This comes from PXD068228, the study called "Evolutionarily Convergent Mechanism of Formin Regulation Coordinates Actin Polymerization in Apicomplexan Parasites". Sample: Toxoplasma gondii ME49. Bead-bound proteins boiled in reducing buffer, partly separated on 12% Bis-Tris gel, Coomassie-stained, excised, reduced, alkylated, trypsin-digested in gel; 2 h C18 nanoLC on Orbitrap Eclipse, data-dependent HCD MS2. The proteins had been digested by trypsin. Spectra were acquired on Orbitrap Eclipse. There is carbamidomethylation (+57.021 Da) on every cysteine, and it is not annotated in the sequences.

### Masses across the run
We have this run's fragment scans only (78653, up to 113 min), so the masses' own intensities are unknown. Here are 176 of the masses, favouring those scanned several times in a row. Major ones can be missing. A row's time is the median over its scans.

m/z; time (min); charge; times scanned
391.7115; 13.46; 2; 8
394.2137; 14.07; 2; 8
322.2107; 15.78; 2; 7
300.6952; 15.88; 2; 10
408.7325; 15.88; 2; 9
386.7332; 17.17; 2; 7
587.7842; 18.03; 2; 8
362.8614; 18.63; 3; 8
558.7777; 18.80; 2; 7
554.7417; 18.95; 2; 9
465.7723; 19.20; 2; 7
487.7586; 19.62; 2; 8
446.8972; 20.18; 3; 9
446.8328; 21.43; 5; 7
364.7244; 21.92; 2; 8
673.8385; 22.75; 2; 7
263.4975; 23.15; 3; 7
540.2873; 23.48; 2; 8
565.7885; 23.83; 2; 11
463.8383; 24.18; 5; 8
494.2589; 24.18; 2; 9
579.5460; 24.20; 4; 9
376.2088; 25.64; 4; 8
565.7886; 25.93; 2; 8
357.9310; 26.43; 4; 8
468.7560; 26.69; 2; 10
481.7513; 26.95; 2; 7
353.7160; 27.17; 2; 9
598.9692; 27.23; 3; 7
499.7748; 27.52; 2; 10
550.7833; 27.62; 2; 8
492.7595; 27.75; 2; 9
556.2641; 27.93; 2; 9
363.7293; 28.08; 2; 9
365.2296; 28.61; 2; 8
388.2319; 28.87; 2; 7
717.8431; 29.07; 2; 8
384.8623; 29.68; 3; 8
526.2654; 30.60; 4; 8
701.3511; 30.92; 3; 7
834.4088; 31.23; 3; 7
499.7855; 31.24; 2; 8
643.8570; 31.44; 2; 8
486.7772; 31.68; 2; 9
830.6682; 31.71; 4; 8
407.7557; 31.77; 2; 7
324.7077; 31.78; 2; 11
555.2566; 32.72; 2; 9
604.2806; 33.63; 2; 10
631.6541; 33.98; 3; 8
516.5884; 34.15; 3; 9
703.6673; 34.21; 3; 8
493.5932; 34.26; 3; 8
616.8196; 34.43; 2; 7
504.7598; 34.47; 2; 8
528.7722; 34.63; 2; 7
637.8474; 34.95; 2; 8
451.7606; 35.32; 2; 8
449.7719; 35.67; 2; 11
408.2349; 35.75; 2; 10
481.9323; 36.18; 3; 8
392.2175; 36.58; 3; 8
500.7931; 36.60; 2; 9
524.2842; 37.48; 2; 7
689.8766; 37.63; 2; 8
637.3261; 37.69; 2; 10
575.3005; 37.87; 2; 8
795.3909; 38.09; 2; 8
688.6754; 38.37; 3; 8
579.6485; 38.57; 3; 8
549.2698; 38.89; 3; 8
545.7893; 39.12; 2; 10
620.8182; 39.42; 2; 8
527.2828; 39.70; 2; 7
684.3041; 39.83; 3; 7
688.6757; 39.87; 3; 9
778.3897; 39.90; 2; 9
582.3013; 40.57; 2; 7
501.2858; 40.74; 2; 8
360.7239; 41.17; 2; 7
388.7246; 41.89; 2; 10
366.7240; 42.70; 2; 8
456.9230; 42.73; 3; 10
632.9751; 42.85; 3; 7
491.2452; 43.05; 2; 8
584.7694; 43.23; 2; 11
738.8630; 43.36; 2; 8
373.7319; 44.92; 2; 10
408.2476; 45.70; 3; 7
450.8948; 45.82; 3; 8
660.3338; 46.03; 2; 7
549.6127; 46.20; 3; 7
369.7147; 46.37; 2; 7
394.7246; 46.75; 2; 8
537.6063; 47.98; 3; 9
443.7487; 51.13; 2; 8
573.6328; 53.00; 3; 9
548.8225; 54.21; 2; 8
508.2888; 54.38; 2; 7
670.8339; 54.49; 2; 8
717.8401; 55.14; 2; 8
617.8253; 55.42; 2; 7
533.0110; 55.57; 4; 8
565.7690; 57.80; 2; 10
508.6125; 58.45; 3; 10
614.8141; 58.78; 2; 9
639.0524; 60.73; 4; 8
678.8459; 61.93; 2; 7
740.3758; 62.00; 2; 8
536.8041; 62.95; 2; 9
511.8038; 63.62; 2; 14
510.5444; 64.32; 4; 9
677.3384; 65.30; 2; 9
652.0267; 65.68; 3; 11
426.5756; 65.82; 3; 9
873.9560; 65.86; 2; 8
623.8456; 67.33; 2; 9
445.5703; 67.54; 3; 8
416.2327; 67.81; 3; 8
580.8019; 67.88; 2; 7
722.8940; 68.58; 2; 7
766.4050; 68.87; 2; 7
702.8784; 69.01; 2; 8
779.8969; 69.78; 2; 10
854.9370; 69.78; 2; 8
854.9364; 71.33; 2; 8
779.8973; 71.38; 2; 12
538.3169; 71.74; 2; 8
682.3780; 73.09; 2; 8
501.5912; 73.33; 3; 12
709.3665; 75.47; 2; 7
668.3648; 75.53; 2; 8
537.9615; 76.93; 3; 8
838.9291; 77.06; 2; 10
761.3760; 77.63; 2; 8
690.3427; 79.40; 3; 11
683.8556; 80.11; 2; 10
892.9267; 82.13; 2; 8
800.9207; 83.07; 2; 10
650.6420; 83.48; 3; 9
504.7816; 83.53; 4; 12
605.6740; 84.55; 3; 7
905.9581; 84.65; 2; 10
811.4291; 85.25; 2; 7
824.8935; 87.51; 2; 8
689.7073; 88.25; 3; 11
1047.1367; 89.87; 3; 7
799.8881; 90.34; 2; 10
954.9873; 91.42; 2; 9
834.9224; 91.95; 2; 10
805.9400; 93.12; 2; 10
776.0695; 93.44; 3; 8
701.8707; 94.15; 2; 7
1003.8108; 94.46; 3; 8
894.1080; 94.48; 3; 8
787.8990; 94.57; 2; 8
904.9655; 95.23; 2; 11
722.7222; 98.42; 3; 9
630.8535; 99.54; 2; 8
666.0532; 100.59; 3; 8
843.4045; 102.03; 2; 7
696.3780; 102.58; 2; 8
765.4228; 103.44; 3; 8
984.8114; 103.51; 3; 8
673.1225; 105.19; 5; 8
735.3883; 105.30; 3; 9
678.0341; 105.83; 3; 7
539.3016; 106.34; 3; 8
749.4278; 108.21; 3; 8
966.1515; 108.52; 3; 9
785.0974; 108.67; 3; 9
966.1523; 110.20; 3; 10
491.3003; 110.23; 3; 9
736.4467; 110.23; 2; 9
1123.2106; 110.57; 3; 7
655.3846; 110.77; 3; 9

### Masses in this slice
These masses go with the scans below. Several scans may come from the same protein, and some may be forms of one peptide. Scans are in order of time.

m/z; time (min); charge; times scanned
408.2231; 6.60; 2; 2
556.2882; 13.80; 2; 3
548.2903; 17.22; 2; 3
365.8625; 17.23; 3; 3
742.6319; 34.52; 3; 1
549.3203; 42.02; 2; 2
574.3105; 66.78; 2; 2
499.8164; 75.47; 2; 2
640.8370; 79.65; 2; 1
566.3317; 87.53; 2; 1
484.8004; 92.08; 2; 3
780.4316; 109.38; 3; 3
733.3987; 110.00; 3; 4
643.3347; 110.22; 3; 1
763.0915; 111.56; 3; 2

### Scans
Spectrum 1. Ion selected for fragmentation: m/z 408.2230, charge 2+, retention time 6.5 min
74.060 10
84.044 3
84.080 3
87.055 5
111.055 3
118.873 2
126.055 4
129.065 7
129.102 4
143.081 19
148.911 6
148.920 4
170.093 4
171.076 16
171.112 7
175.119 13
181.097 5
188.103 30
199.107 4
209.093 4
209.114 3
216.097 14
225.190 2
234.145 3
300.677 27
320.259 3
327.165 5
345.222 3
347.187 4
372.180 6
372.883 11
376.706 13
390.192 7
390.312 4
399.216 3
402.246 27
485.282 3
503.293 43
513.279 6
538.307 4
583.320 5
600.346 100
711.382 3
Best match: NTPTGAVR, confident, 99%
Source protein: Transmembrane protein (TGME49_299780, S8G1N9)
Fragment annotation:
74.060 10 immonium T
84.044 3 none
84.080 3 none
87.055 5 a1
111.055 3 none
118.873 2 none
126.055 4 none
129.065 7 internal GA
129.102 4 none
143.081 19 none
148.911 6 none
148.920 4 none
170.093 4 none
171.076 16 none
171.112 7 internal AV
175.119 13 y1
181.097 5 internal TP-H2O
188.103 30 a2
199.107 4 internal TP
209.093 4 none
209.114 3 none
216.097 14 b2
225.190 2 none
234.145 3 none
300.677 27 y6^2
320.259 3 none
327.165 5 internal PTGA
345.222 3 y3
347.187 4 none
372.180 6 none
372.883 11 none
376.706 13 none
390.192 7 none
390.312 4 none
399.216 3 p-H2O^2
402.246 27 y4
485.282 3 y5-H2O
503.293 43 y5
513.279 6 none
538.307 4 none
583.320 5 y6-NH3
600.346 100 y6
711.382 3 none

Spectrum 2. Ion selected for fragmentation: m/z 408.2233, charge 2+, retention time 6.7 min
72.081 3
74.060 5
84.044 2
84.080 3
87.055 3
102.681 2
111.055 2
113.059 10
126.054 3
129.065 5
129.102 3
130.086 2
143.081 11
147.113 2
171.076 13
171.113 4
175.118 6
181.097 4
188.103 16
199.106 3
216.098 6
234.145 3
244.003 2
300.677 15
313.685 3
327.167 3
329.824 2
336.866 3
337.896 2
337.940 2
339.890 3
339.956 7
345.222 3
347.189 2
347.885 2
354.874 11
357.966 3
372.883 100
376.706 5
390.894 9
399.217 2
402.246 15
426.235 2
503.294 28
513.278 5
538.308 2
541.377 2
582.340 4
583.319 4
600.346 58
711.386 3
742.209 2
The same precursor as scan 1 and at about the same time. Shared peaks include scan 1's b2, y1, y3, y4, y5, y6 and y6^2.
Best match: NTPTGAVR, confident, 99%
Source protein: Transmembrane protein (TGME49_299780, S8G1N9)
Fragment annotation:
72.081 3 immonium V
74.060 5 immonium T
84.044 2 none
84.080 3 none
87.055 3 a1
102.681 2 none
111.055 2 none
113.059 10 none
126.054 3 none
129.065 5 none
129.102 3 none
130.086 2 none
143.081 11 none
147.113 2 none
171.076 13 none
171.113 4 none
175.118 6 y1
181.097 4 none
188.103 16 a2
199.106 3 none
216.098 6 b2
234.145 3 none
244.003 2 none
300.677 15 y6^2
313.685 3 none
327.167 3 internal PTGA
329.824 2 none
336.866 3 none
337.896 2 none
337.940 2 none
339.890 3 none
339.956 7 none
345.222 3 y3
347.189 2 none
347.885 2 none
354.874 11 none
357.966 3 none
372.883 100 none
376.706 5 none
390.894 9 none
399.217 2 p-H2O^2
402.246 15 y4
426.235 2 internal PTGAV
503.294 28 y5
513.278 5 none
538.308 2 none
541.377 2 none
582.340 4 y6-H2O
583.319 4 y6-NH3
600.346 58 y6
711.386 3 none
742.209 2 none

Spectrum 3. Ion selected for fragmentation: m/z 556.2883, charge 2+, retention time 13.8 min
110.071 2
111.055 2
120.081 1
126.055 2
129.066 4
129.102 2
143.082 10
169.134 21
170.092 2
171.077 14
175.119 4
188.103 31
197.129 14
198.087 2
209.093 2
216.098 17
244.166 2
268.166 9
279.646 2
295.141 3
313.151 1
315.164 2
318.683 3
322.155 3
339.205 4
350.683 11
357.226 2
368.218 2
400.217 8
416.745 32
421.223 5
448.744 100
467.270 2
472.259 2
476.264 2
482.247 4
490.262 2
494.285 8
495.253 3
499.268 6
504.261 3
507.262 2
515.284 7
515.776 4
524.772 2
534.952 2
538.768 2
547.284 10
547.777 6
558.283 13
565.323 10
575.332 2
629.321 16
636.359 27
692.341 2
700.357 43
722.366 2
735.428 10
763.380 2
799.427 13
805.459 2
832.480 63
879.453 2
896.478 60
Best match: NTPVAAHVM[Oxidation]R, confident, 99%
Source protein: Transmembrane protein (TGME49_299780, S8G1N9)
Fragment annotation:
110.071 2 immonium H
111.055 2 none
120.081 1 none
126.055 2 none
129.066 4 none
129.102 2 none
143.082 10 internal AA
169.134 21 internal PV-CO
170.092 2 none
171.077 14 none
175.119 4 y1
188.103 31 a2
197.129 14 internal PV
198.087 2 b2-H2O
209.093 2 none
216.098 17 b2
244.166 2 none
268.166 9 internal PVA
279.646 2 none
295.141 3 b3-H2O
313.151 1 b3
315.164 2 y5^2
318.683 3 y6-CH4SO^2
322.155 3 y2
339.205 4 internal PVAA
350.683 11 y6^2
357.226 2 y3-CH4SO
368.218 2 y7-CH4SO^2
400.217 8 y7^2
416.745 32 y8-CH4SO^2
421.223 5 y3
448.744 100 y8^2
467.270 2 y9-CH4SO^2
472.259 2 none
476.264 2 internal PVAAH
482.247 4 none
490.262 2 y9-H2O^2
494.285 8 y4-CH4SO
495.253 3 none
499.268 6 y9^2
504.261 3 none
507.262 2 none
515.284 7 none
515.776 4 none
524.772 2 none
534.952 2 none
538.768 2 none
547.284 10 p-H2O^2
547.777 6 p-NH3^2
558.283 13 y4
565.323 10 y5-CH4SO
575.332 2 internal PVAAHV
629.321 16 y5
636.359 27 y6-CH4SO
692.341 2 none
700.357 43 y6
722.366 2 none
735.428 10 y7-CH4SO
763.380 2 none
799.427 13 y7
805.459 2 none
832.480 63 y8-CH4SO
879.453 2 y8-NH3
896.478 60 y8

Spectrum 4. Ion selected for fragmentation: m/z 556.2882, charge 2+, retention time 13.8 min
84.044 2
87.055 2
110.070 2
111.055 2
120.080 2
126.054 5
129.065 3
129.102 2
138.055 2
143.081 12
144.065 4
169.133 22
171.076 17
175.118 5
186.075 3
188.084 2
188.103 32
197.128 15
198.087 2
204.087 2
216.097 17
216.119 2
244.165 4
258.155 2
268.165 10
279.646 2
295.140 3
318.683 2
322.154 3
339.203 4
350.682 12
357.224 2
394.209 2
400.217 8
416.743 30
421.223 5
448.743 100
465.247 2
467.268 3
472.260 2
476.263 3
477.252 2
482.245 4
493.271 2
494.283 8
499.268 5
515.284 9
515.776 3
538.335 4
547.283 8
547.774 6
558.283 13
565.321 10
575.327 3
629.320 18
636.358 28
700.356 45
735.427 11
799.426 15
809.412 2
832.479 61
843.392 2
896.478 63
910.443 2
The same precursor as scan 3 and at about the same time. Shared peaks include scan 3's y5, y6, y6^2, y7, y7^2, y8, y8^2 and y9^2.
Best match: NTPVAAHVM[Oxidation]R, confident, 99%
Source protein: Transmembrane protein (TGME49_299780, S8G1N9)
Fragment annotation:
84.044 2 none
87.055 2 a1
110.070 2 immonium H
111.055 2 none
120.080 2 none
126.054 5 none
129.065 3 none
129.102 2 none
138.055 2 none
143.081 12 internal AA
144.065 4 none
169.133 22 internal PV-CO
171.076 17 none
175.118 5 y1
186.075 3 none
188.084 2 none
188.103 32 a2
197.128 15 internal PV
198.087 2 b2-H2O
204.087 2 none
216.097 17 b2
216.119 2 none
244.165 4 none
258.155 2 y2-CH4SO
268.165 10 internal PVA
279.646 2 none
295.140 3 b3-H2O
318.683 2 y6-CH4SO^2
322.154 3 y2
339.203 4 internal PVAA
350.682 12 y6^2
357.224 2 y3-CH4SO
394.209 2 b4-H2O
400.217 8 y7^2
416.743 30 y8-CH4SO^2
421.223 5 y3
448.743 100 y8^2
465.247 2 b5-H2O
467.268 3 y9-CH4SO^2
472.260 2 none
476.263 3 internal PVAAH
477.252 2 none
482.245 4 none
493.271 2 none
494.283 8 y4-CH4SO
499.268 5 y9^2
515.284 9 none
515.776 3 none
538.335 4 none
547.283 8 p-H2O^2
547.774 6 p-NH3^2
558.283 13 y4
565.321 10 y5-CH4SO
575.327 3 internal PVAAHV
629.320 18 y5
636.358 28 y6-CH4SO
700.356 45 y6
735.427 11 y7-CH4SO
799.426 15 y7
809.412 2 none
832.479 61 y8-CH4SO
843.392 2 none
896.478 63 y8
910.443 2 none

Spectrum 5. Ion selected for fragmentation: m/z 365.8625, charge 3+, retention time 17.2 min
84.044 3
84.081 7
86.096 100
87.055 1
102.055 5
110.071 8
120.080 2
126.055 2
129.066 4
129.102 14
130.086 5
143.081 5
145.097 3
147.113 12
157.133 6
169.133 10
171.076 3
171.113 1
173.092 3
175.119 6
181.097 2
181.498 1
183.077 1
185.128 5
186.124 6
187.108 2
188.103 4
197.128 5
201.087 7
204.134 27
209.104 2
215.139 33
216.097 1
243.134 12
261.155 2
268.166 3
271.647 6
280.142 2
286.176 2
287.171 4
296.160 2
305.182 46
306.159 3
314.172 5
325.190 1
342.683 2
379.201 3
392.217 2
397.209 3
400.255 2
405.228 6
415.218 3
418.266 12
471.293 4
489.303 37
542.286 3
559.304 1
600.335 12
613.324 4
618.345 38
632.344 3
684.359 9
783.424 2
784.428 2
Against scan 4, the neutral mass is about 16.00 Da lighter. Shared peaks include that scan's b2 and y1. Shifted by that mass: that scan's y2 to 306.159, y3 to 405.228, y4 to 542.286, y5 to 613.324, y6 to 684.359.
Best match: NTPVAAHVMR, fairly confident, 90%
Source protein: Transmembrane protein (TGME49_299780, S8G1N9)
Fragment annotation:
84.044 3 none
84.081 7 none
86.096 100 none
87.055 1 a1
102.055 5 none
110.071 8 immonium H
120.080 2 none
126.055 2 none
129.066 4 none
129.102 14 none
130.086 5 none
143.081 5 none
145.097 3 none
147.113 12 none
157.133 6 none
169.133 10 none
171.076 3 none
171.113 1 none
173.092 3 none
175.119 6 y1
181.097 2 none
181.498 1 none
183.077 1 none
185.128 5 none
186.124 6 none
187.108 2 none
188.103 4 a2
197.128 5 none
201.087 7 none
204.134 27 none
209.104 2 none
215.139 33 none
216.097 1 b2
243.134 12 none
261.155 2 none
268.166 3 none
271.647 6 y4^2
280.142 2 none
286.176 2 none
287.171 4 none
296.160 2 none
305.182 46 none
306.159 3 y2
314.172 5 none
325.190 1 none
342.683 2 y6^2
379.201 3 none
392.217 2 y7^2
397.209 3 none
400.255 2 none
405.228 6 y3
415.218 3 none
418.266 12 none
471.293 4 none
489.303 37 none
542.286 3 y4
559.304 1 none
600.335 12 none
613.324 4 y5
618.345 38 none
632.344 3 none
684.359 9 y6
783.424 2 y7
784.428 2 none

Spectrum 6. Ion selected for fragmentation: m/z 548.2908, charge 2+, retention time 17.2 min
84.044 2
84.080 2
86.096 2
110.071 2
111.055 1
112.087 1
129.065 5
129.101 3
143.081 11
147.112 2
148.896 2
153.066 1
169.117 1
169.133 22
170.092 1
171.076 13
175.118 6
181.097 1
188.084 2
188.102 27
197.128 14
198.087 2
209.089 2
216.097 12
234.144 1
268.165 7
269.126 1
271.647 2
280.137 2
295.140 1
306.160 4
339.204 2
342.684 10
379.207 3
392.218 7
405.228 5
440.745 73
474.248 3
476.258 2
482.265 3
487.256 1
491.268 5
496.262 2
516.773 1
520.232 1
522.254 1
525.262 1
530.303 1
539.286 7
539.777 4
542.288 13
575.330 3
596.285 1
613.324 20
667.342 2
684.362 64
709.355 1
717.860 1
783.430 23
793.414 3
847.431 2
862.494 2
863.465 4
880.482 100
Same neutral mass as scan 5, at another charge and at about the same time. Recurring here: that scan's y2, y3, y4, y5, y6, y6^2, y7 and y7^2.
Best match: NTPVAAHVMR, confident, 99%
Source protein: Transmembrane protein (TGME49_299780, S8G1N9)
Fragment annotation:
84.044 2 none
84.080 2 none
86.096 2 none
110.071 2 immonium H
111.055 1 none
112.087 1 immonium R-NH3
129.065 5 none
129.101 3 none
143.081 11 internal AA
147.112 2 none
148.896 2 none
153.066 1 none
169.117 1 none
169.133 22 internal PV-CO
170.092 1 none
171.076 13 none
175.118 6 y1
181.097 1 none
188.084 2 none
188.102 27 a2
197.128 14 internal PV
198.087 2 b2-H2O
209.089 2 none
216.097 12 b2
234.144 1 none
268.165 7 internal PVA
269.126 1 none
271.647 2 none
280.137 2 none
295.140 1 b3-H2O
306.160 4 y2
339.204 2 internal PVAA
342.684 10 y6^2
379.207 3 internal VAAH
392.218 7 y7^2
405.228 5 y3
440.745 73 y8^2
474.248 3 none
476.258 2 internal PVAAH
482.265 3 y9-H2O^2
487.256 1 none
491.268 5 y9^2
496.262 2 none
516.773 1 none
520.232 1 none
522.254 1 none
525.262 1 y4-NH3
530.303 1 none
539.286 7 p-H2O^2
539.777 4 p-NH3^2
542.288 13 y4
575.330 3 internal PVAAHV
596.285 1 none
613.324 20 y5
667.342 2 none
684.362 64 y6
709.355 1 none
717.860 1 none
783.430 23 y7
793.414 3 none
847.431 2 none
862.494 2 none
863.465 4 none
880.482 100 y8

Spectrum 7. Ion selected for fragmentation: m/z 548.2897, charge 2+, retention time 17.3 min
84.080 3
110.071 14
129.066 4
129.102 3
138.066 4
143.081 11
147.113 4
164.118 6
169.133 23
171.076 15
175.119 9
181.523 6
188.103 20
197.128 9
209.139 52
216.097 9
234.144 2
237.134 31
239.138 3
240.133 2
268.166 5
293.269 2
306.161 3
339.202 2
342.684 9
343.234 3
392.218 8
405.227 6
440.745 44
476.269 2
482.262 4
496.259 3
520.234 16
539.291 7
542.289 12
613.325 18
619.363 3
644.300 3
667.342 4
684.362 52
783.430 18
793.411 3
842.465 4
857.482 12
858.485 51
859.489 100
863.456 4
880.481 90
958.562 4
Same neutral mass as scan 5, at another charge and at about the same time. The peaks in common include that scan's y2, y3, y4, y5, y6, y6^2, y7 and y7^2.
Best match: NTPVAAHVMR, confident, 99%
Source protein: Transmembrane protein (TGME49_299780, S8G1N9)
Fragment annotation:
84.080 3 none
110.071 14 immonium H
129.066 4 none
129.102 3 none
138.066 4 none
143.081 11 internal AA
147.113 4 none
164.118 6 none
169.133 23 internal PV-CO
171.076 15 none
175.119 9 y1
181.523 6 none
188.103 20 a2
197.128 9 internal PV
209.139 52 internal HV-CO
216.097 9 b2
234.144 2 none
237.134 31 internal HV
239.138 3 none
240.133 2 none
268.166 5 internal PVA
293.269 2 none
306.161 3 y2
339.202 2 internal PVAA
342.684 9 y6^2
343.234 3 none
392.218 8 y7^2
405.227 6 y3
440.745 44 y8^2
476.269 2 none
482.262 4 y9-H2O^2
496.259 3 none
520.234 16 none
539.291 7 p-H2O^2
542.289 12 y4
613.325 18 y5
619.363 3 none
644.300 3 none
667.342 4 y6-NH3
684.362 52 y6
783.430 18 y7
793.411 3 none
842.465 4 none
857.482 12 none
858.485 51 none
859.489 100 none
863.456 4 y8-NH3
880.481 90 y8
958.562 4 none

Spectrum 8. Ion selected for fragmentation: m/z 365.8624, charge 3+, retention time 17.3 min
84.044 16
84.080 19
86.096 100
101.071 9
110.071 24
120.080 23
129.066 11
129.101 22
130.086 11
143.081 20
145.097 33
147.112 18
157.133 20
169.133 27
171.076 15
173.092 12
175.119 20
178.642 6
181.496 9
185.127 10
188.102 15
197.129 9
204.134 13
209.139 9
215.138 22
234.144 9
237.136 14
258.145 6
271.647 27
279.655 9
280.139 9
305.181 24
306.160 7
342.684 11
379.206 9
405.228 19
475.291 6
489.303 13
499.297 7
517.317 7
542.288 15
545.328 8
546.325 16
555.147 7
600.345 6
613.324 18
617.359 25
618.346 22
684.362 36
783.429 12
The same precursor as scan 5 and at about the same time. Shared peaks include that scan's y2, y3, y4, y4^2, y5, y6, y6^2 and y7.
Best match: NTPVAAHVMR, confident, 99%
Source protein: Transmembrane protein (TGME49_299780, S8G1N9)
Fragment annotation:
84.044 16 none
84.080 19 none
86.096 100 none
101.071 9 none
110.071 24 immonium H
120.080 23 none
129.066 11 none
129.101 22 none
130.086 11 none
143.081 20 none
145.097 33 none
147.112 18 none
157.133 20 none
169.133 27 none
171.076 15 none
173.092 12 none
175.119 20 y1
178.642 6 none
181.496 9 none
185.127 10 none
188.102 15 a2
197.129 9 none
204.134 13 none
209.139 9 none
215.138 22 none
234.144 9 none
237.136 14 none
258.145 6 none
271.647 27 y4^2
279.655 9 none
280.139 9 internal AAH
305.181 24 none
306.160 7 y2
342.684 11 y6^2
379.206 9 internal VAAH
405.228 19 y3
475.291 6 none
489.303 13 none
499.297 7 none
517.317 7 none
542.288 15 y4
545.328 8 none
546.325 16 none
555.147 7 none
600.345 6 none
613.324 18 y5
617.359 25 none
618.346 22 none
684.362 36 y6
783.429 12 y7

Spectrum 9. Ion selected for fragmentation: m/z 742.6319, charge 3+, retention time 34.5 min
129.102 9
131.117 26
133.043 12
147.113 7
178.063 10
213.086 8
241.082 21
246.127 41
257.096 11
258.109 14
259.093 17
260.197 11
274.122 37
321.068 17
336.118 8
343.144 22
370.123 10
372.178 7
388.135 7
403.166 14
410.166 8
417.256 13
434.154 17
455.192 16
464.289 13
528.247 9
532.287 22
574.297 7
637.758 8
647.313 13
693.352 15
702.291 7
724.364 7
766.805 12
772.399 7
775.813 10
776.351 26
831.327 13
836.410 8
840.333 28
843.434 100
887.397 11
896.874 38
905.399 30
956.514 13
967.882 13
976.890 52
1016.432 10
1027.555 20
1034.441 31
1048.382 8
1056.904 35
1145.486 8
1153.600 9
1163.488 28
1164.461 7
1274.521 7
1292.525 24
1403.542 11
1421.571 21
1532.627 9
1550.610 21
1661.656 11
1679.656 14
Best match: ICCLEEEEEEEEDDRGGK, confident, 99%
Source protein: RING-type domain-containing protein (TGME49_292235, S8EXE1)
Fragment annotation:
129.102 9 y1-H2O
131.117 26 none
133.043 12 immonium C(cam)
147.113 7 y1
178.063 10 none
213.086 8 none
241.082 21 internal EE-H2O
246.127 41 a2
257.096 11 none
258.109 14 none
259.093 17 internal EE
260.197 11 none
274.122 37 b2
321.068 17 internal CC
336.118 8 none
343.144 22 none
370.123 10 internal EEE-H2O
372.178 7 internal LEE
388.135 7 internal EEE
403.166 14 internal CLE
410.166 8 none
417.256 13 y4
434.154 17 b3
455.192 16 none
464.289 13 none
528.247 9 none
532.287 22 y5
574.297 7 none
637.758 8 y11-H2O^2
647.313 13 y6
693.352 15 none
702.291 7 none
724.364 7 none
766.805 12 y13-H2O^2
772.399 7 none
775.813 10 y13^2
776.351 26 y7
831.327 13 y14-H2O^2
836.410 8 none
840.333 28 y14^2
843.434 100 none
887.397 11 none
896.874 38 y15^2
905.399 30 y8
956.514 13 none
967.882 13 y16-H2O^2
976.890 52 y16^2
1016.432 10 y9-H2O
1027.555 20 none
1034.441 31 y9
1048.382 8 none
1056.904 35 y17^2
1145.486 8 none
1153.600 9 none
1163.488 28 y10
1164.461 7 none
1274.521 7 y11-H2O
1292.525 24 y11
1403.542 11 none
1421.571 21 y12
1532.627 9 none
1550.610 21 y13
1661.656 11 y14-H2O
1679.656 14 y14

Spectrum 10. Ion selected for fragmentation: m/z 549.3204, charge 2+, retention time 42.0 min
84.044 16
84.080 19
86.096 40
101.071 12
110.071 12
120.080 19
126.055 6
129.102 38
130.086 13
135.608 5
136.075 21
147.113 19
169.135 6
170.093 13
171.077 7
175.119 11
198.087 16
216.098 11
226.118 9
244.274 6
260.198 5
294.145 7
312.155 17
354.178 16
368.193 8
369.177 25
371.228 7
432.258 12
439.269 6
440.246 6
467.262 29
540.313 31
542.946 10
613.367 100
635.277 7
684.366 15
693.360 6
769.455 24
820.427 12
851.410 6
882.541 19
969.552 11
Best match: QSLGVPQQLK, fairly confident, 95%
Source protein: RING-type domain-containing protein (TGME49_292235, S8EXE1)
Fragment annotation:
84.044 16 immonium Q-NH3
84.080 19 immonium K-NH3
86.096 40 immonium L/I
101.071 12 a1
110.071 12 none
120.080 19 none
126.055 6 none
129.102 38 y1-H2O
130.086 13 y1-NH3
135.608 5 none
136.075 21 none
147.113 19 y1
169.135 6 none
170.093 13 none
171.077 7 none
175.119 11 none
198.087 16 b2-H2O
216.098 11 b2
226.118 9 internal PQ
244.274 6 none
260.198 5 y2
294.145 7 none
312.155 17 b3-NH3
354.178 16 internal PQQ
368.193 8 b4-H2O
369.177 25 b4-NH3
371.228 7 y3-NH3
432.258 12 none
439.269 6 none
440.246 6 none
467.262 29 b5-H2O
540.313 31 p-H2O^2
542.946 10 none
613.367 100 y5
635.277 7 none
684.366 15 none
693.360 6 b7-NH3
769.455 24 y7
820.427 12 b8-H2O
851.410 6 none
882.541 19 y8
969.552 11 none

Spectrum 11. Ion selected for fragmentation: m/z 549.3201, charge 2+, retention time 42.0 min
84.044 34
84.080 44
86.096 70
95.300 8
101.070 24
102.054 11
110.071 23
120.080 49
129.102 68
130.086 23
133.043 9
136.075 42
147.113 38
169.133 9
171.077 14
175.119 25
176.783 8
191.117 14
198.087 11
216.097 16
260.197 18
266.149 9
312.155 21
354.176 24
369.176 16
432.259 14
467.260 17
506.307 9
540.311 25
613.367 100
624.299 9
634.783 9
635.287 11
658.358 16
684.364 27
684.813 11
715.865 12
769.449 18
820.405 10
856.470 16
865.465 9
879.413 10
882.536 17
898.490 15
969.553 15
The same precursor as scan 10 and at about the same time. Shared peaks include that scan's b2, y1, y2, y5, y7 and y8.
Best match: QSLGVPQQLK, fairly confident, 95%
Source protein: RING-type domain-containing protein (TGME49_292235, S8EXE1)
Fragment annotation:
84.044 34 immonium Q-NH3
84.080 44 immonium K-NH3
86.096 70 immonium L/I
95.300 8 none
101.070 24 a1
102.054 11 none
110.071 23 none
120.080 49 none
129.102 68 y1-H2O
130.086 23 y1-NH3
133.043 9 none
136.075 42 none
147.113 38 y1
169.133 9 none
171.077 14 none
175.119 25 none
176.783 8 none
191.117 14 none
198.087 11 b2-H2O
216.097 16 b2
260.197 18 y2
266.149 9 none
312.155 21 b3-NH3
354.176 24 internal PQQ
369.176 16 b4-NH3
432.259 14 none
467.260 17 b5-H2O
506.307 9 none
540.311 25 p-H2O^2
613.367 100 y5
624.299 9 none
634.783 9 none
635.287 11 none
658.358 16 none
684.364 27 none
684.813 11 none
715.865 12 none
769.449 18 y7
820.405 10 none
856.470 16 none
865.465 9 none
879.413 10 none
882.536 17 y8
898.490 15 none
969.553 15 none

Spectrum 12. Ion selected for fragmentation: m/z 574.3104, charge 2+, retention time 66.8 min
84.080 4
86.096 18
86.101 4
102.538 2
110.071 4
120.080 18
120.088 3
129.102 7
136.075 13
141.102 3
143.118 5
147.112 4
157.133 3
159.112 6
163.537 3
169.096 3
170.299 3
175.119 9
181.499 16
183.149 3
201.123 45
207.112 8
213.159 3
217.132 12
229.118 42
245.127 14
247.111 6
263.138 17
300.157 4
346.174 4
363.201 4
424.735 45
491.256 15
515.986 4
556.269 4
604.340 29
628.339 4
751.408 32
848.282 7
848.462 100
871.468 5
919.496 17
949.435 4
Best match: DLAPFIQSTR, confident, 99%
Source protein: RING-type domain-containing protein (TGME49_292235, S8EXE1)
Fragment annotation:
84.080 4 none
86.096 18 immonium L/I
86.101 4 none
102.538 2 none
110.071 4 none
120.080 18 immonium F
120.088 3 none
129.102 7 none
136.075 13 none
141.102 3 internal AP-CO
143.118 5 none
147.112 4 none
157.133 3 none
159.112 6 none
163.537 3 none
169.096 3 internal AP
170.299 3 none
175.119 9 y1
181.499 16 none
183.149 3 none
201.123 45 a2
207.112 8 none
213.159 3 none
217.132 12 internal PF-CO
229.118 42 b2
245.127 14 internal PF
247.111 6 none
263.138 17 none
300.157 4 b3
346.174 4 y3-NH3
363.201 4 y3
424.735 45 y7^2
491.256 15 y4
515.986 4 none
556.269 4 none
604.340 29 y5
628.339 4 none
751.408 32 y6
848.282 7 none
848.462 100 y7
871.468 5 none
919.496 17 y8
949.435 4 none

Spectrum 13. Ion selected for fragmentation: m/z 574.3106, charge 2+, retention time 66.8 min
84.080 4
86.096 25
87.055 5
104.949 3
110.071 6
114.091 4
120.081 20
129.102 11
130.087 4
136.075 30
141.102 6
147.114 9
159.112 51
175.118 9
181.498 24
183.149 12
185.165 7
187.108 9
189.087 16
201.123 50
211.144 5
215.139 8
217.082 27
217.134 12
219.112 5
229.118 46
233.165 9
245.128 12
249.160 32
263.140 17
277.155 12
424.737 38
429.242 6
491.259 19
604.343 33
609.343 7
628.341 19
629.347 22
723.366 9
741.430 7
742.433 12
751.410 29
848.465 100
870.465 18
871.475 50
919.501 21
The same precursor as scan 12 and at about the same time. Recurring here: that scan's b2, y1, y4, y5, y6, y7, y7^2 and y8.
Best match: DLAPFIQSTR, confident, 99%
Source protein: RING-type domain-containing protein (TGME49_292235, S8EXE1)
Fragment annotation:
84.080 4 none
86.096 25 immonium L/I
87.055 5 none
104.949 3 none
110.071 6 none
114.091 4 none
120.081 20 immonium F
129.102 11 none
130.087 4 none
136.075 30 none
141.102 6 none
147.114 9 none
159.112 51 none
175.118 9 y1
181.498 24 none
183.149 12 none
185.165 7 none
187.108 9 none
189.087 16 internal ST
201.123 50 a2
211.144 5 none
215.139 8 none
217.082 27 none
217.134 12 internal PF-CO
219.112 5 none
229.118 46 b2
233.165 9 none
245.128 12 internal PF
249.160 32 none
263.140 17 none
277.155 12 none
424.737 38 y7^2
429.242 6 none
491.259 19 y4
604.343 33 y5
609.343 7 none
628.341 19 none
629.347 22 none
723.366 9 none
741.430 7 none
742.433 12 none
751.410 29 y6
848.465 100 y7
870.465 18 none
871.475 50 none
919.501 21 y8

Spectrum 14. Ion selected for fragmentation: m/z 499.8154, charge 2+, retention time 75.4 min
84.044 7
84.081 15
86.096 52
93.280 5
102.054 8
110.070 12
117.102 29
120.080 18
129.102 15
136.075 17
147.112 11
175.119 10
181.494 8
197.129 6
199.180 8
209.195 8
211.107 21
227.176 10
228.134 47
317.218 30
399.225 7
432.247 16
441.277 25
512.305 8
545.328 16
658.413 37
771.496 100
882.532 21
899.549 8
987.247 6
Best match: VQLLLDGLK, confident, 99%
Source protein: RING-type domain-containing protein (TGME49_292235, S8EXE1)
Fragment annotation:
84.044 7 immonium Q-NH3
84.081 15 immonium K-NH3
86.096 52 immonium L/I
93.280 5 none
102.054 8 none
110.070 12 none
117.102 29 none
120.080 18 none
129.102 15 y1-H2O
136.075 17 none
147.112 11 y1
175.119 10 none
181.494 8 none
197.129 6 none
199.180 8 internal LL-CO
209.195 8 none
211.107 21 b2-NH3
227.176 10 internal LL
228.134 47 b2
317.218 30 y3
399.225 7 internal LLDG
432.247 16 y4
441.277 25 y8-H2O^2
512.305 8 none
545.328 16 y5
658.413 37 y6
771.496 100 y7
882.532 21 y8-NH3
899.549 8 y8
987.247 6 none

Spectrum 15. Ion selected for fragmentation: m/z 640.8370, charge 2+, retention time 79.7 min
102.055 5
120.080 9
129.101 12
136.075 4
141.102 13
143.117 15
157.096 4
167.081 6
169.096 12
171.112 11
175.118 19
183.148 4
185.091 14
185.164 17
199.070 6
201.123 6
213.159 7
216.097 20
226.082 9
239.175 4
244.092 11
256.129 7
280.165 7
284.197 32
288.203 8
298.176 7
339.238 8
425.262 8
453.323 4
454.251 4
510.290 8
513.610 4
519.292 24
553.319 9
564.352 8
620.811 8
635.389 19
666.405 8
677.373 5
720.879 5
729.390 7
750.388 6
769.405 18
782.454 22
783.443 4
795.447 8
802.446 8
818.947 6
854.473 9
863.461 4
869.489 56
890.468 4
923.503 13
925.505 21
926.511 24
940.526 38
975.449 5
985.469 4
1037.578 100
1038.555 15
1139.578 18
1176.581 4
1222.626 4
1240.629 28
Best match: NEPASFAYLLR, confident, 99%
Source protein: RING-type domain-containing protein (TGME49_292235, S8EXE1)
Fragment annotation:
102.055 5 immonium E
120.080 9 immonium F
129.101 12 none
136.075 4 immonium Y
141.102 13 internal PA-CO
143.117 15 none
157.096 4 none
167.081 6 none
169.096 12 internal PA
171.112 11 none
175.118 19 y1
183.148 4 none
185.091 14 none
185.164 17 none
199.070 6 none
201.123 6 none
213.159 7 none
216.097 20 a2
226.082 9 b2-H2O
239.175 4 none
244.092 11 b2
256.129 7 internal PAS
280.165 7 none
284.197 32 none
288.203 8 y2
298.176 7 none
339.238 8 none
425.262 8 none
453.323 4 none
454.251 4 none
510.290 8 y9-H2O^2
513.610 4 none
519.292 24 y9^2
553.319 9 none
564.352 8 y4
620.811 8 none
635.389 19 y5
666.405 8 none
677.373 5 none
720.879 5 none
729.390 7 none
750.388 6 none
769.405 18 none
782.454 22 y6
783.443 4 none
795.447 8 none
802.446 8 none
818.947 6 none
854.473 9 none
863.461 4 none
869.489 56 y7
890.468 4 none
923.503 13 y8-NH3
925.505 21 none
926.511 24 none
940.526 38 y8
975.449 5 b9-H2O
985.469 4 none
1037.578 100 y9
1038.555 15 none
1139.578 18 none
1176.581 4 none
1222.626 4 none
1240.629 28 none
Apparently also in the isolation window: GLIVPSITTDQELQHLR (3+, m/z 640.69): b2 = 171.112, b3 = 284.197, y3 = 425.262, y4 = 553.319, y5 = 666.405, y6 = 795.447, y9 = 1139.578, y10 = 1240.629

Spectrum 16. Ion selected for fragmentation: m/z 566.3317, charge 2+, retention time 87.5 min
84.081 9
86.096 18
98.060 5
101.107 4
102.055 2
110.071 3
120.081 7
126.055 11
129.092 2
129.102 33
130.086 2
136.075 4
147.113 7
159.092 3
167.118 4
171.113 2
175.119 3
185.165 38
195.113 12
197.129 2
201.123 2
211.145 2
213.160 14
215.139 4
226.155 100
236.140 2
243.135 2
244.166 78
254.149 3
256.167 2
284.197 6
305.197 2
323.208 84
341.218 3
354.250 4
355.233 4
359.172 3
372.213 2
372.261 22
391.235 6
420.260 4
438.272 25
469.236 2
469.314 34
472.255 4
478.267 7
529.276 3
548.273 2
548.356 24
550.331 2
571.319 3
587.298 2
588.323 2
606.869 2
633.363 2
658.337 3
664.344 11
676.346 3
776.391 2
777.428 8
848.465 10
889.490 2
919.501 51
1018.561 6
Best match: LVAALWSFPK, confident, 99%
Source protein: RING-type domain-containing protein (TGME49_292235, S8EXE1)
Fragment annotation:
84.081 9 immonium K-NH3
86.096 18 immonium L/I
98.060 5 none
101.107 4 immonium K
102.055 2 none
110.071 3 none
120.081 7 immonium F
126.055 11 none
129.092 2 none
129.102 33 y1-H2O
130.086 2 y1-NH3
136.075 4 none
147.113 7 y1
159.092 3 immonium W
167.118 4 none
171.113 2 none
175.119 3 none
185.165 38 a2
195.113 12 none
197.129 2 none
201.123 2 none
211.145 2 none
213.160 14 b2
215.139 4 none
226.155 100 y2-H2O
236.140 2 none
243.135 2 none
244.166 78 y2
254.149 3 none
256.167 2 internal AAL
284.197 6 b3
305.197 2 none
323.208 84 none
341.218 3 none
354.250 4 none
355.233 4 b4
359.172 3 none
372.213 2 none
372.261 22 none
391.235 6 y3
420.260 4 none
438.272 25 none
469.236 2 none
469.314 34 none
472.255 4 none
478.267 7 y4
529.276 3 none
548.273 2 none
548.356 24 none
550.331 2 none
571.319 3 none
587.298 2 none
588.323 2 none
606.869 2 none
633.363 2 none
658.337 3 none
664.344 11 y5
676.346 3 none
776.391 2 none
777.428 8 y6
848.465 10 y7
889.490 2 none
919.501 51 y8
1018.561 6 y9

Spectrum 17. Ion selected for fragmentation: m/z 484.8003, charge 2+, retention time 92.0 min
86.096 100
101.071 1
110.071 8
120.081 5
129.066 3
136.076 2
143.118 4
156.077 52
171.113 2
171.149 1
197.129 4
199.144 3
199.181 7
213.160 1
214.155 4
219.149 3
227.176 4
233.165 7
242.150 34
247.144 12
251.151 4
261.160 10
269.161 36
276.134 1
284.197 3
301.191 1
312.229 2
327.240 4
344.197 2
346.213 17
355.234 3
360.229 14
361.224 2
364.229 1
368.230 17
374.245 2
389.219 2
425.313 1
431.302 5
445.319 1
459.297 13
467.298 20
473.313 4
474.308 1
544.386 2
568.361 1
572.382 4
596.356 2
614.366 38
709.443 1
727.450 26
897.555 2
Best match: AGILFVVLH, confident, 99%
Source protein: Transmembrane protein (TGME49_299780, S8G1N9)
Fragment annotation:
86.096 100 immonium L/I
101.071 1 a2
110.071 8 immonium H
120.081 5 immonium F
129.066 3 b2
136.076 2 none
143.118 4 internal GI-CO
156.077 52 y1
171.113 2 internal GI
171.149 1 internal VV-CO
197.129 4 none
199.144 3 internal VV
199.181 7 internal IL-CO
213.160 1 internal VL
214.155 4 a3
219.149 3 internal FV-CO
227.176 4 internal IL
233.165 7 internal LF-CO
242.150 34 b3
247.144 12 internal FV
251.151 4 y2-H2O
261.160 10 internal LF
269.161 36 y2
276.134 1 none
284.197 3 internal GIL
301.191 1 none
312.229 2 internal VVL
327.240 4 a4
344.197 2 none
346.213 17 internal FVV
355.234 3 b4
360.229 14 internal LFV
361.224 2 none
364.229 1 y6^2
368.230 17 y3
374.245 2 internal ILF
389.219 2 none
425.313 1 none
431.302 5 none
445.319 1 none
459.297 13 internal LFVV
467.298 20 y4
473.313 4 internal ILFV
474.308 1 none
544.386 2 none
568.361 1 none
572.382 4 none
596.356 2 none
614.366 38 y5
709.443 1 none
727.450 26 y6
897.555 2 y8

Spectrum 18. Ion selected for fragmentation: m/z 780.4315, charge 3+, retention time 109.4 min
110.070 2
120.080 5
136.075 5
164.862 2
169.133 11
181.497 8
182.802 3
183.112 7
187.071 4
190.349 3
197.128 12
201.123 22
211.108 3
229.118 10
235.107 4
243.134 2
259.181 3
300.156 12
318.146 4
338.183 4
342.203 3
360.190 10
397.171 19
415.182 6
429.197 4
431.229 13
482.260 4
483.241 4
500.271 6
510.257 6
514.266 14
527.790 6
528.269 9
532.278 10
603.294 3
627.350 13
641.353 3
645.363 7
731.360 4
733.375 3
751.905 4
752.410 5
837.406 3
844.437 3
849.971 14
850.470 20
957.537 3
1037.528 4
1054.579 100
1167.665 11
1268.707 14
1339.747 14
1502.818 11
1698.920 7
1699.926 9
Best match: EVADLIPVYATLPLLQQHYR, confident, 99%
Source protein: RING-type domain-containing protein (TGME49_292235, S8EXE1)
Fragment annotation:
110.070 2 immonium H
120.080 5 none
136.075 5 immonium Y
164.862 2 none
169.133 11 internal PV-CO
181.497 8 none
182.802 3 none
183.112 7 none
187.071 4 internal AD
190.349 3 none
197.128 12 internal PV
201.123 22 a2
211.108 3 b2-H2O
229.118 10 b2
235.107 4 internal YA
243.134 2 none
259.181 3 none
300.156 12 b3
318.146 4 none
338.183 4 y2
342.203 3 internal DLI
360.190 10 internal PVY
397.171 19 b4-H2O
415.182 6 b4
429.197 4 none
431.229 13 internal PVYA
482.260 4 none
483.241 4 none
500.271 6 a5
510.257 6 b5-H2O
514.266 14 none
527.790 6 y8^2
528.269 9 b5
532.278 10 internal PVYAT
603.294 3 y4
627.350 13 none
641.353 3 b6
645.363 7 internal PVYATL
731.360 4 y5
733.375 3 none
751.905 4 y12^2
752.410 5 y12^2+i
837.406 3 none
844.437 3 y6
849.971 14 y14^2
850.470 20 y14^2+i
957.537 3 y7
1037.528 4 none
1054.579 100 y8
1167.665 11 y9
1268.707 14 y10
1339.747 14 y11
1502.818 11 y12
1698.920 7 y14
1699.926 9 y14+i

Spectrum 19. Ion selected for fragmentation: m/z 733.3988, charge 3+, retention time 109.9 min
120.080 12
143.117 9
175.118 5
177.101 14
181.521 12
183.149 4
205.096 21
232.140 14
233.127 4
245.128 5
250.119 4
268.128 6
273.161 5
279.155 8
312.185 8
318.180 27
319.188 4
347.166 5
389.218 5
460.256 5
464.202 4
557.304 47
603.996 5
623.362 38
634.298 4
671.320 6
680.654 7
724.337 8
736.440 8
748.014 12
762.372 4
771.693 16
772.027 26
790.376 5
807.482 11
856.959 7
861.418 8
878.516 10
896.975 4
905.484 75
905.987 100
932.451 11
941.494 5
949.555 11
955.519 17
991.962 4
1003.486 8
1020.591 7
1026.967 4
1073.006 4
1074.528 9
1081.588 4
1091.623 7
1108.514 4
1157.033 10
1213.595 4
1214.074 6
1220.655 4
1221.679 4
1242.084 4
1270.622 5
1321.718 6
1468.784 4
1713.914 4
Best match: GFLAPPFFTEAAAAALPTHLR, confident, 99%
Source protein: RING-type domain-containing protein (TGME49_292235, S8EXE1)
Fragment annotation:
120.080 12 immonium F
143.117 9 none
175.118 5 y1
177.101 14 a2
181.521 12 none
183.149 4 none
205.096 21 b2
232.140 14 none
233.127 4 none
245.128 5 none
250.119 4 none
268.128 6 none
273.161 5 none
279.155 8 none
312.185 8 y5^2
318.180 27 b3
319.188 4 none
347.166 5 none
389.218 5 b4
460.256 5 none
464.202 4 none
557.304 47 none
603.996 5 none
623.362 38 y5
634.298 4 none
671.320 6 none
680.654 7 none
724.337 8 none
736.440 8 y6
748.014 12 none
762.372 4 none
771.693 16 none
772.027 26 none
790.376 5 none
807.482 11 y7
856.959 7 y16^2
861.418 8 none
878.516 10 y8
896.975 4 y17-NH3^2
905.484 75 y17^2
905.987 100 y17^2+i
932.451 11 none
941.494 5 none
949.555 11 y9
955.519 17 none
991.962 4 none
1003.486 8 none
1020.591 7 y10
1026.967 4 none
1073.006 4 none
1074.528 9 none
1081.588 4 none
1091.623 7 y11
1108.514 4 none
1157.033 10 none
1213.595 4 none
1214.074 6 none
1220.655 4 none
1221.679 4 none
1242.084 4 none
1270.622 5 none
1321.718 6 y13
1468.784 4 y14
1713.914 4 none

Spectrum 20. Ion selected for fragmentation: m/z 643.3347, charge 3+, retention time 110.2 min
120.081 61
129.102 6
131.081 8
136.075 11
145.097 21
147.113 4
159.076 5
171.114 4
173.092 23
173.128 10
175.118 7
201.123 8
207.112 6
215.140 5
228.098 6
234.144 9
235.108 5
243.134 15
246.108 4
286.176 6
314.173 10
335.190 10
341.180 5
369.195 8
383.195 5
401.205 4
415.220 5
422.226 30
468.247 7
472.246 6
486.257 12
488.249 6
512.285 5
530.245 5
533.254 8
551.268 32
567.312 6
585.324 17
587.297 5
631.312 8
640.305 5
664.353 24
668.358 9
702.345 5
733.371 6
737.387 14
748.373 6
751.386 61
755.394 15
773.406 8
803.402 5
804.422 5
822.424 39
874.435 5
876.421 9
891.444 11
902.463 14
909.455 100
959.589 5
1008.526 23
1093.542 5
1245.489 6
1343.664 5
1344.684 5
Best match: TALEAVTSFVSASLESTSK, confident, 99%
Source protein: RING-type domain-containing protein (TGME49_292235, S8EXE1)
Fragment annotation:
120.081 61 immonium F
129.102 6 y1-H2O
131.081 8 internal SA-CO
136.075 11 none
145.097 21 a2
147.113 4 y1
159.076 5 internal SA
171.114 4 internal AV
173.092 23 b2
173.128 10 internal VT-CO
175.118 7 none
201.123 8 internal VT
207.112 6 internal SF-CO
215.140 5 internal LE-CO
228.098 6 internal SAS-H2O
234.144 9 y2
235.108 5 internal SF
243.134 15 internal LE
246.108 4 internal SAS
286.176 6 b3
314.173 10 internal ALE
335.190 10 y3
341.180 5 none
369.195 8 none
383.195 5 none
401.205 4 internal EAVT
415.220 5 b4
422.226 30 y4
468.247 7 b5-H2O
472.246 6 none
486.257 12 b5
488.249 6 none
512.285 5 none
530.245 5 none
533.254 8 y5-H2O
551.268 32 y5
567.312 6 b6-H2O
585.324 17 b6
587.297 5 none
631.312 8 none
640.305 5 none
664.353 24 y6
668.358 9 b7-H2O
702.345 5 none
733.371 6 y7-H2O
737.387 14 none
748.373 6 none
751.386 61 y7
755.394 15 b8-H2O
773.406 8 b8
803.402 5 none
804.422 5 none
822.424 39 y8
874.435 5 none
876.421 9 none
891.444 11 y9-H2O
902.463 14 b9-H2O
909.455 100 y9
959.589 5 none
1008.526 23 y10
1093.542 5 none
1245.489 6 none
1343.664 5 y13
1344.684 5 none

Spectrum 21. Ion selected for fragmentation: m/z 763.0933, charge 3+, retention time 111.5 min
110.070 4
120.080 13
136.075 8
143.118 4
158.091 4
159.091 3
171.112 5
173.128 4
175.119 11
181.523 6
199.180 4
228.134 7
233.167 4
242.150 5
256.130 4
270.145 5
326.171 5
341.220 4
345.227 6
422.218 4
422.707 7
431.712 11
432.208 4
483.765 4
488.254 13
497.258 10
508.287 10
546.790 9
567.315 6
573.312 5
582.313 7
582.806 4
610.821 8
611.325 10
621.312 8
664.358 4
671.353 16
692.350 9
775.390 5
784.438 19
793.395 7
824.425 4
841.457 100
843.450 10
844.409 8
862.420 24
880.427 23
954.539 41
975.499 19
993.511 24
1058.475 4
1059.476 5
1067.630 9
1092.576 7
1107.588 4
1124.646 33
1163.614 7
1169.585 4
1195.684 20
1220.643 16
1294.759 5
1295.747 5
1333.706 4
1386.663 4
Best match: GGGLHGAAATSIVAGLIGIYYGIR, confident, 99%
Source protein: Transmembrane protein (TGME49_299780, S8G1N9)
Fragment annotation:
110.070 4 immonium H
120.080 13 none
136.075 8 immonium Y
143.118 4 internal GL-CO
158.091 4 y1-NH3
159.091 3 none
171.112 5 internal GL
173.128 4 none
175.119 11 y1
181.523 6 none
199.180 4 none
228.134 7 internal GGL
233.167 4 none
242.150 5 internal AGL
256.130 4 none
270.145 5 none
326.171 5 none
341.220 4 internal IVAG
345.227 6 y3
422.218 4 b5
422.707 7 none
431.712 11 b11-H2O^2
432.208 4 none
483.765 4 none
488.254 13 b12-H2O^2
497.258 10 b12^2
508.287 10 y4
546.790 9 b13^2
567.315 6 none
573.312 5 b14-H2O^2
582.313 7 b14^2
582.806 4 none
610.821 8 b15^2
611.325 10 b15^2+i
621.312 8 b8
664.358 4 a9
671.353 16 y5
692.350 9 b9
775.390 5 b10-H2O
784.438 19 y6
793.395 7 b10
824.425 4 y7-NH3
841.457 100 y7
843.450 10 none
844.409 8 none
862.420 24 b11-H2O
880.427 23 b11
954.539 41 y8
975.499 19 b12-H2O
993.511 24 b12
1058.475 4 none
1059.476 5 none
1067.630 9 y9
1092.576 7 b13
1107.588 4 none
1124.646 33 y10
1163.614 7 b14
1169.585 4 none
1195.684 20 y11
1220.643 16 b15
1294.759 5 y12
1295.747 5 none
1333.706 4 b16
1386.663 4 none

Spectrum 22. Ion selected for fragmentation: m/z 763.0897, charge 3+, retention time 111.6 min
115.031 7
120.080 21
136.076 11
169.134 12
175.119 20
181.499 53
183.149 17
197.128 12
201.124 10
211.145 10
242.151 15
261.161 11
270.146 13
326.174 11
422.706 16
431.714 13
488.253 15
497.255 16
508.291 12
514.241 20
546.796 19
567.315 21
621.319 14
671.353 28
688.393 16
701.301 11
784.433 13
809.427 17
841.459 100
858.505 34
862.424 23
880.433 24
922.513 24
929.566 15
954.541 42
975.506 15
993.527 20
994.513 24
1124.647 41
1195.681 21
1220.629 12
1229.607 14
Same precursor as scan 21 and at about the same time. Recurring here: scan 21's y1, y4, y5, y6, y7, y8, y10 and y11.
Best match: GGGLHGAAATSIVAGLIGIYYGIR, confident, 99%
Source protein: Transmembrane protein (TGME49_299780, S8G1N9)
Fragment annotation:
115.031 7 none
120.080 21 none
136.076 11 immonium Y
169.134 12 none
175.119 20 y1
181.499 53 none
183.149 17 none
197.128 12 none
201.124 10 internal SI
211.145 10 none
242.151 15 internal AGL
261.161 11 none
270.146 13 none
326.174 11 none
422.706 16 none
431.714 13 b11-H2O^2
488.253 15 b12-H2O^2
497.255 16 b12^2
508.291 12 y4
514.241 20 none
546.796 19 b13^2
567.315 21 none
621.319 14 b8
671.353 28 y5
688.393 16 none
701.301 11 none
784.433 13 y6
809.427 17 none
841.459 100 y7
858.505 34 none
862.424 23 b11-H2O
880.433 24 b11
922.513 24 none
929.566 15 none
954.541 42 y8
975.506 15 b12-H2O
993.527 20 b12
994.513 24 none
1124.647 41 y10
1195.681 21 y11
1220.629 12 b15
1229.607 14 none

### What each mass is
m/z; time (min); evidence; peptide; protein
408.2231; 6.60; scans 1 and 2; NTPTGAVR; Transmembrane protein (S8G1N9)
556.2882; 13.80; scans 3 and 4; NTPVAAHVM[Oxidation]R; Transmembrane protein (S8G1N9)
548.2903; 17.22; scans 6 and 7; NTPVAAHVMR; Transmembrane protein (S8G1N9)
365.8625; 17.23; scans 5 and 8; NTPVAAHVMR; Transmembrane protein (S8G1N9)
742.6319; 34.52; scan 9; ICCLEEEEEEEEDDRGGK; RING-type domain-containing protein (S8EXE1)
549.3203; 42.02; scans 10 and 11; QSLGVPQQLK; RING-type domain-containing protein (S8EXE1)
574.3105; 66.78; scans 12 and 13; DLAPFIQSTR; RING-type domain-containing protein (S8EXE1)
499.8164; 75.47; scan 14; VQLLLDGLK; RING-type domain-containing protein (S8EXE1)
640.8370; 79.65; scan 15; NEPASFAYLLR; RING-type domain-containing protein (S8EXE1)
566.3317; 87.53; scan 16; LVAALWSFPK; RING-type domain-containing protein (S8EXE1)
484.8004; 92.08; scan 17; AGILFVVLH; Transmembrane protein (S8G1N9)
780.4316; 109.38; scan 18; EVADLIPVYATLPLLQQHYR; RING-type domain-containing protein (S8EXE1)
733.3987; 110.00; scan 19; GFLAPPFFTEAAAAALPTHLR; RING-type domain-containing protein (S8EXE1)
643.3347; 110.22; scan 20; TALEAVTSFVSASLESTSK; RING-type domain-containing protein (S8EXE1)
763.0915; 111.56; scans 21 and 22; GGGLHGAAATSIVAGLIGIYYGIR; Transmembrane protein (S8G1N9)

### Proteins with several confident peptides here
- Scans 1, 2, 3, 4, 5, 6, 7, 8, 17, 21 and 22: 4 peptides of Transmembrane protein (TGME49_299780, S8G1N9). These scans cover residues 291-300, 337-344, 475-498 and 537-545 of its 545 residues.
- Scans 9, 10, 11, 12, 13, 14, 15, 16, 18, 19 and 20: 9 peptides of RING-type domain-containing protein (TGME49_292235, S8EXE1). These scans cover residues 84-94, 213-233, 485-504, 865-874, 955-982, 1086-1113 and 1187-1196 of its 1463 residues.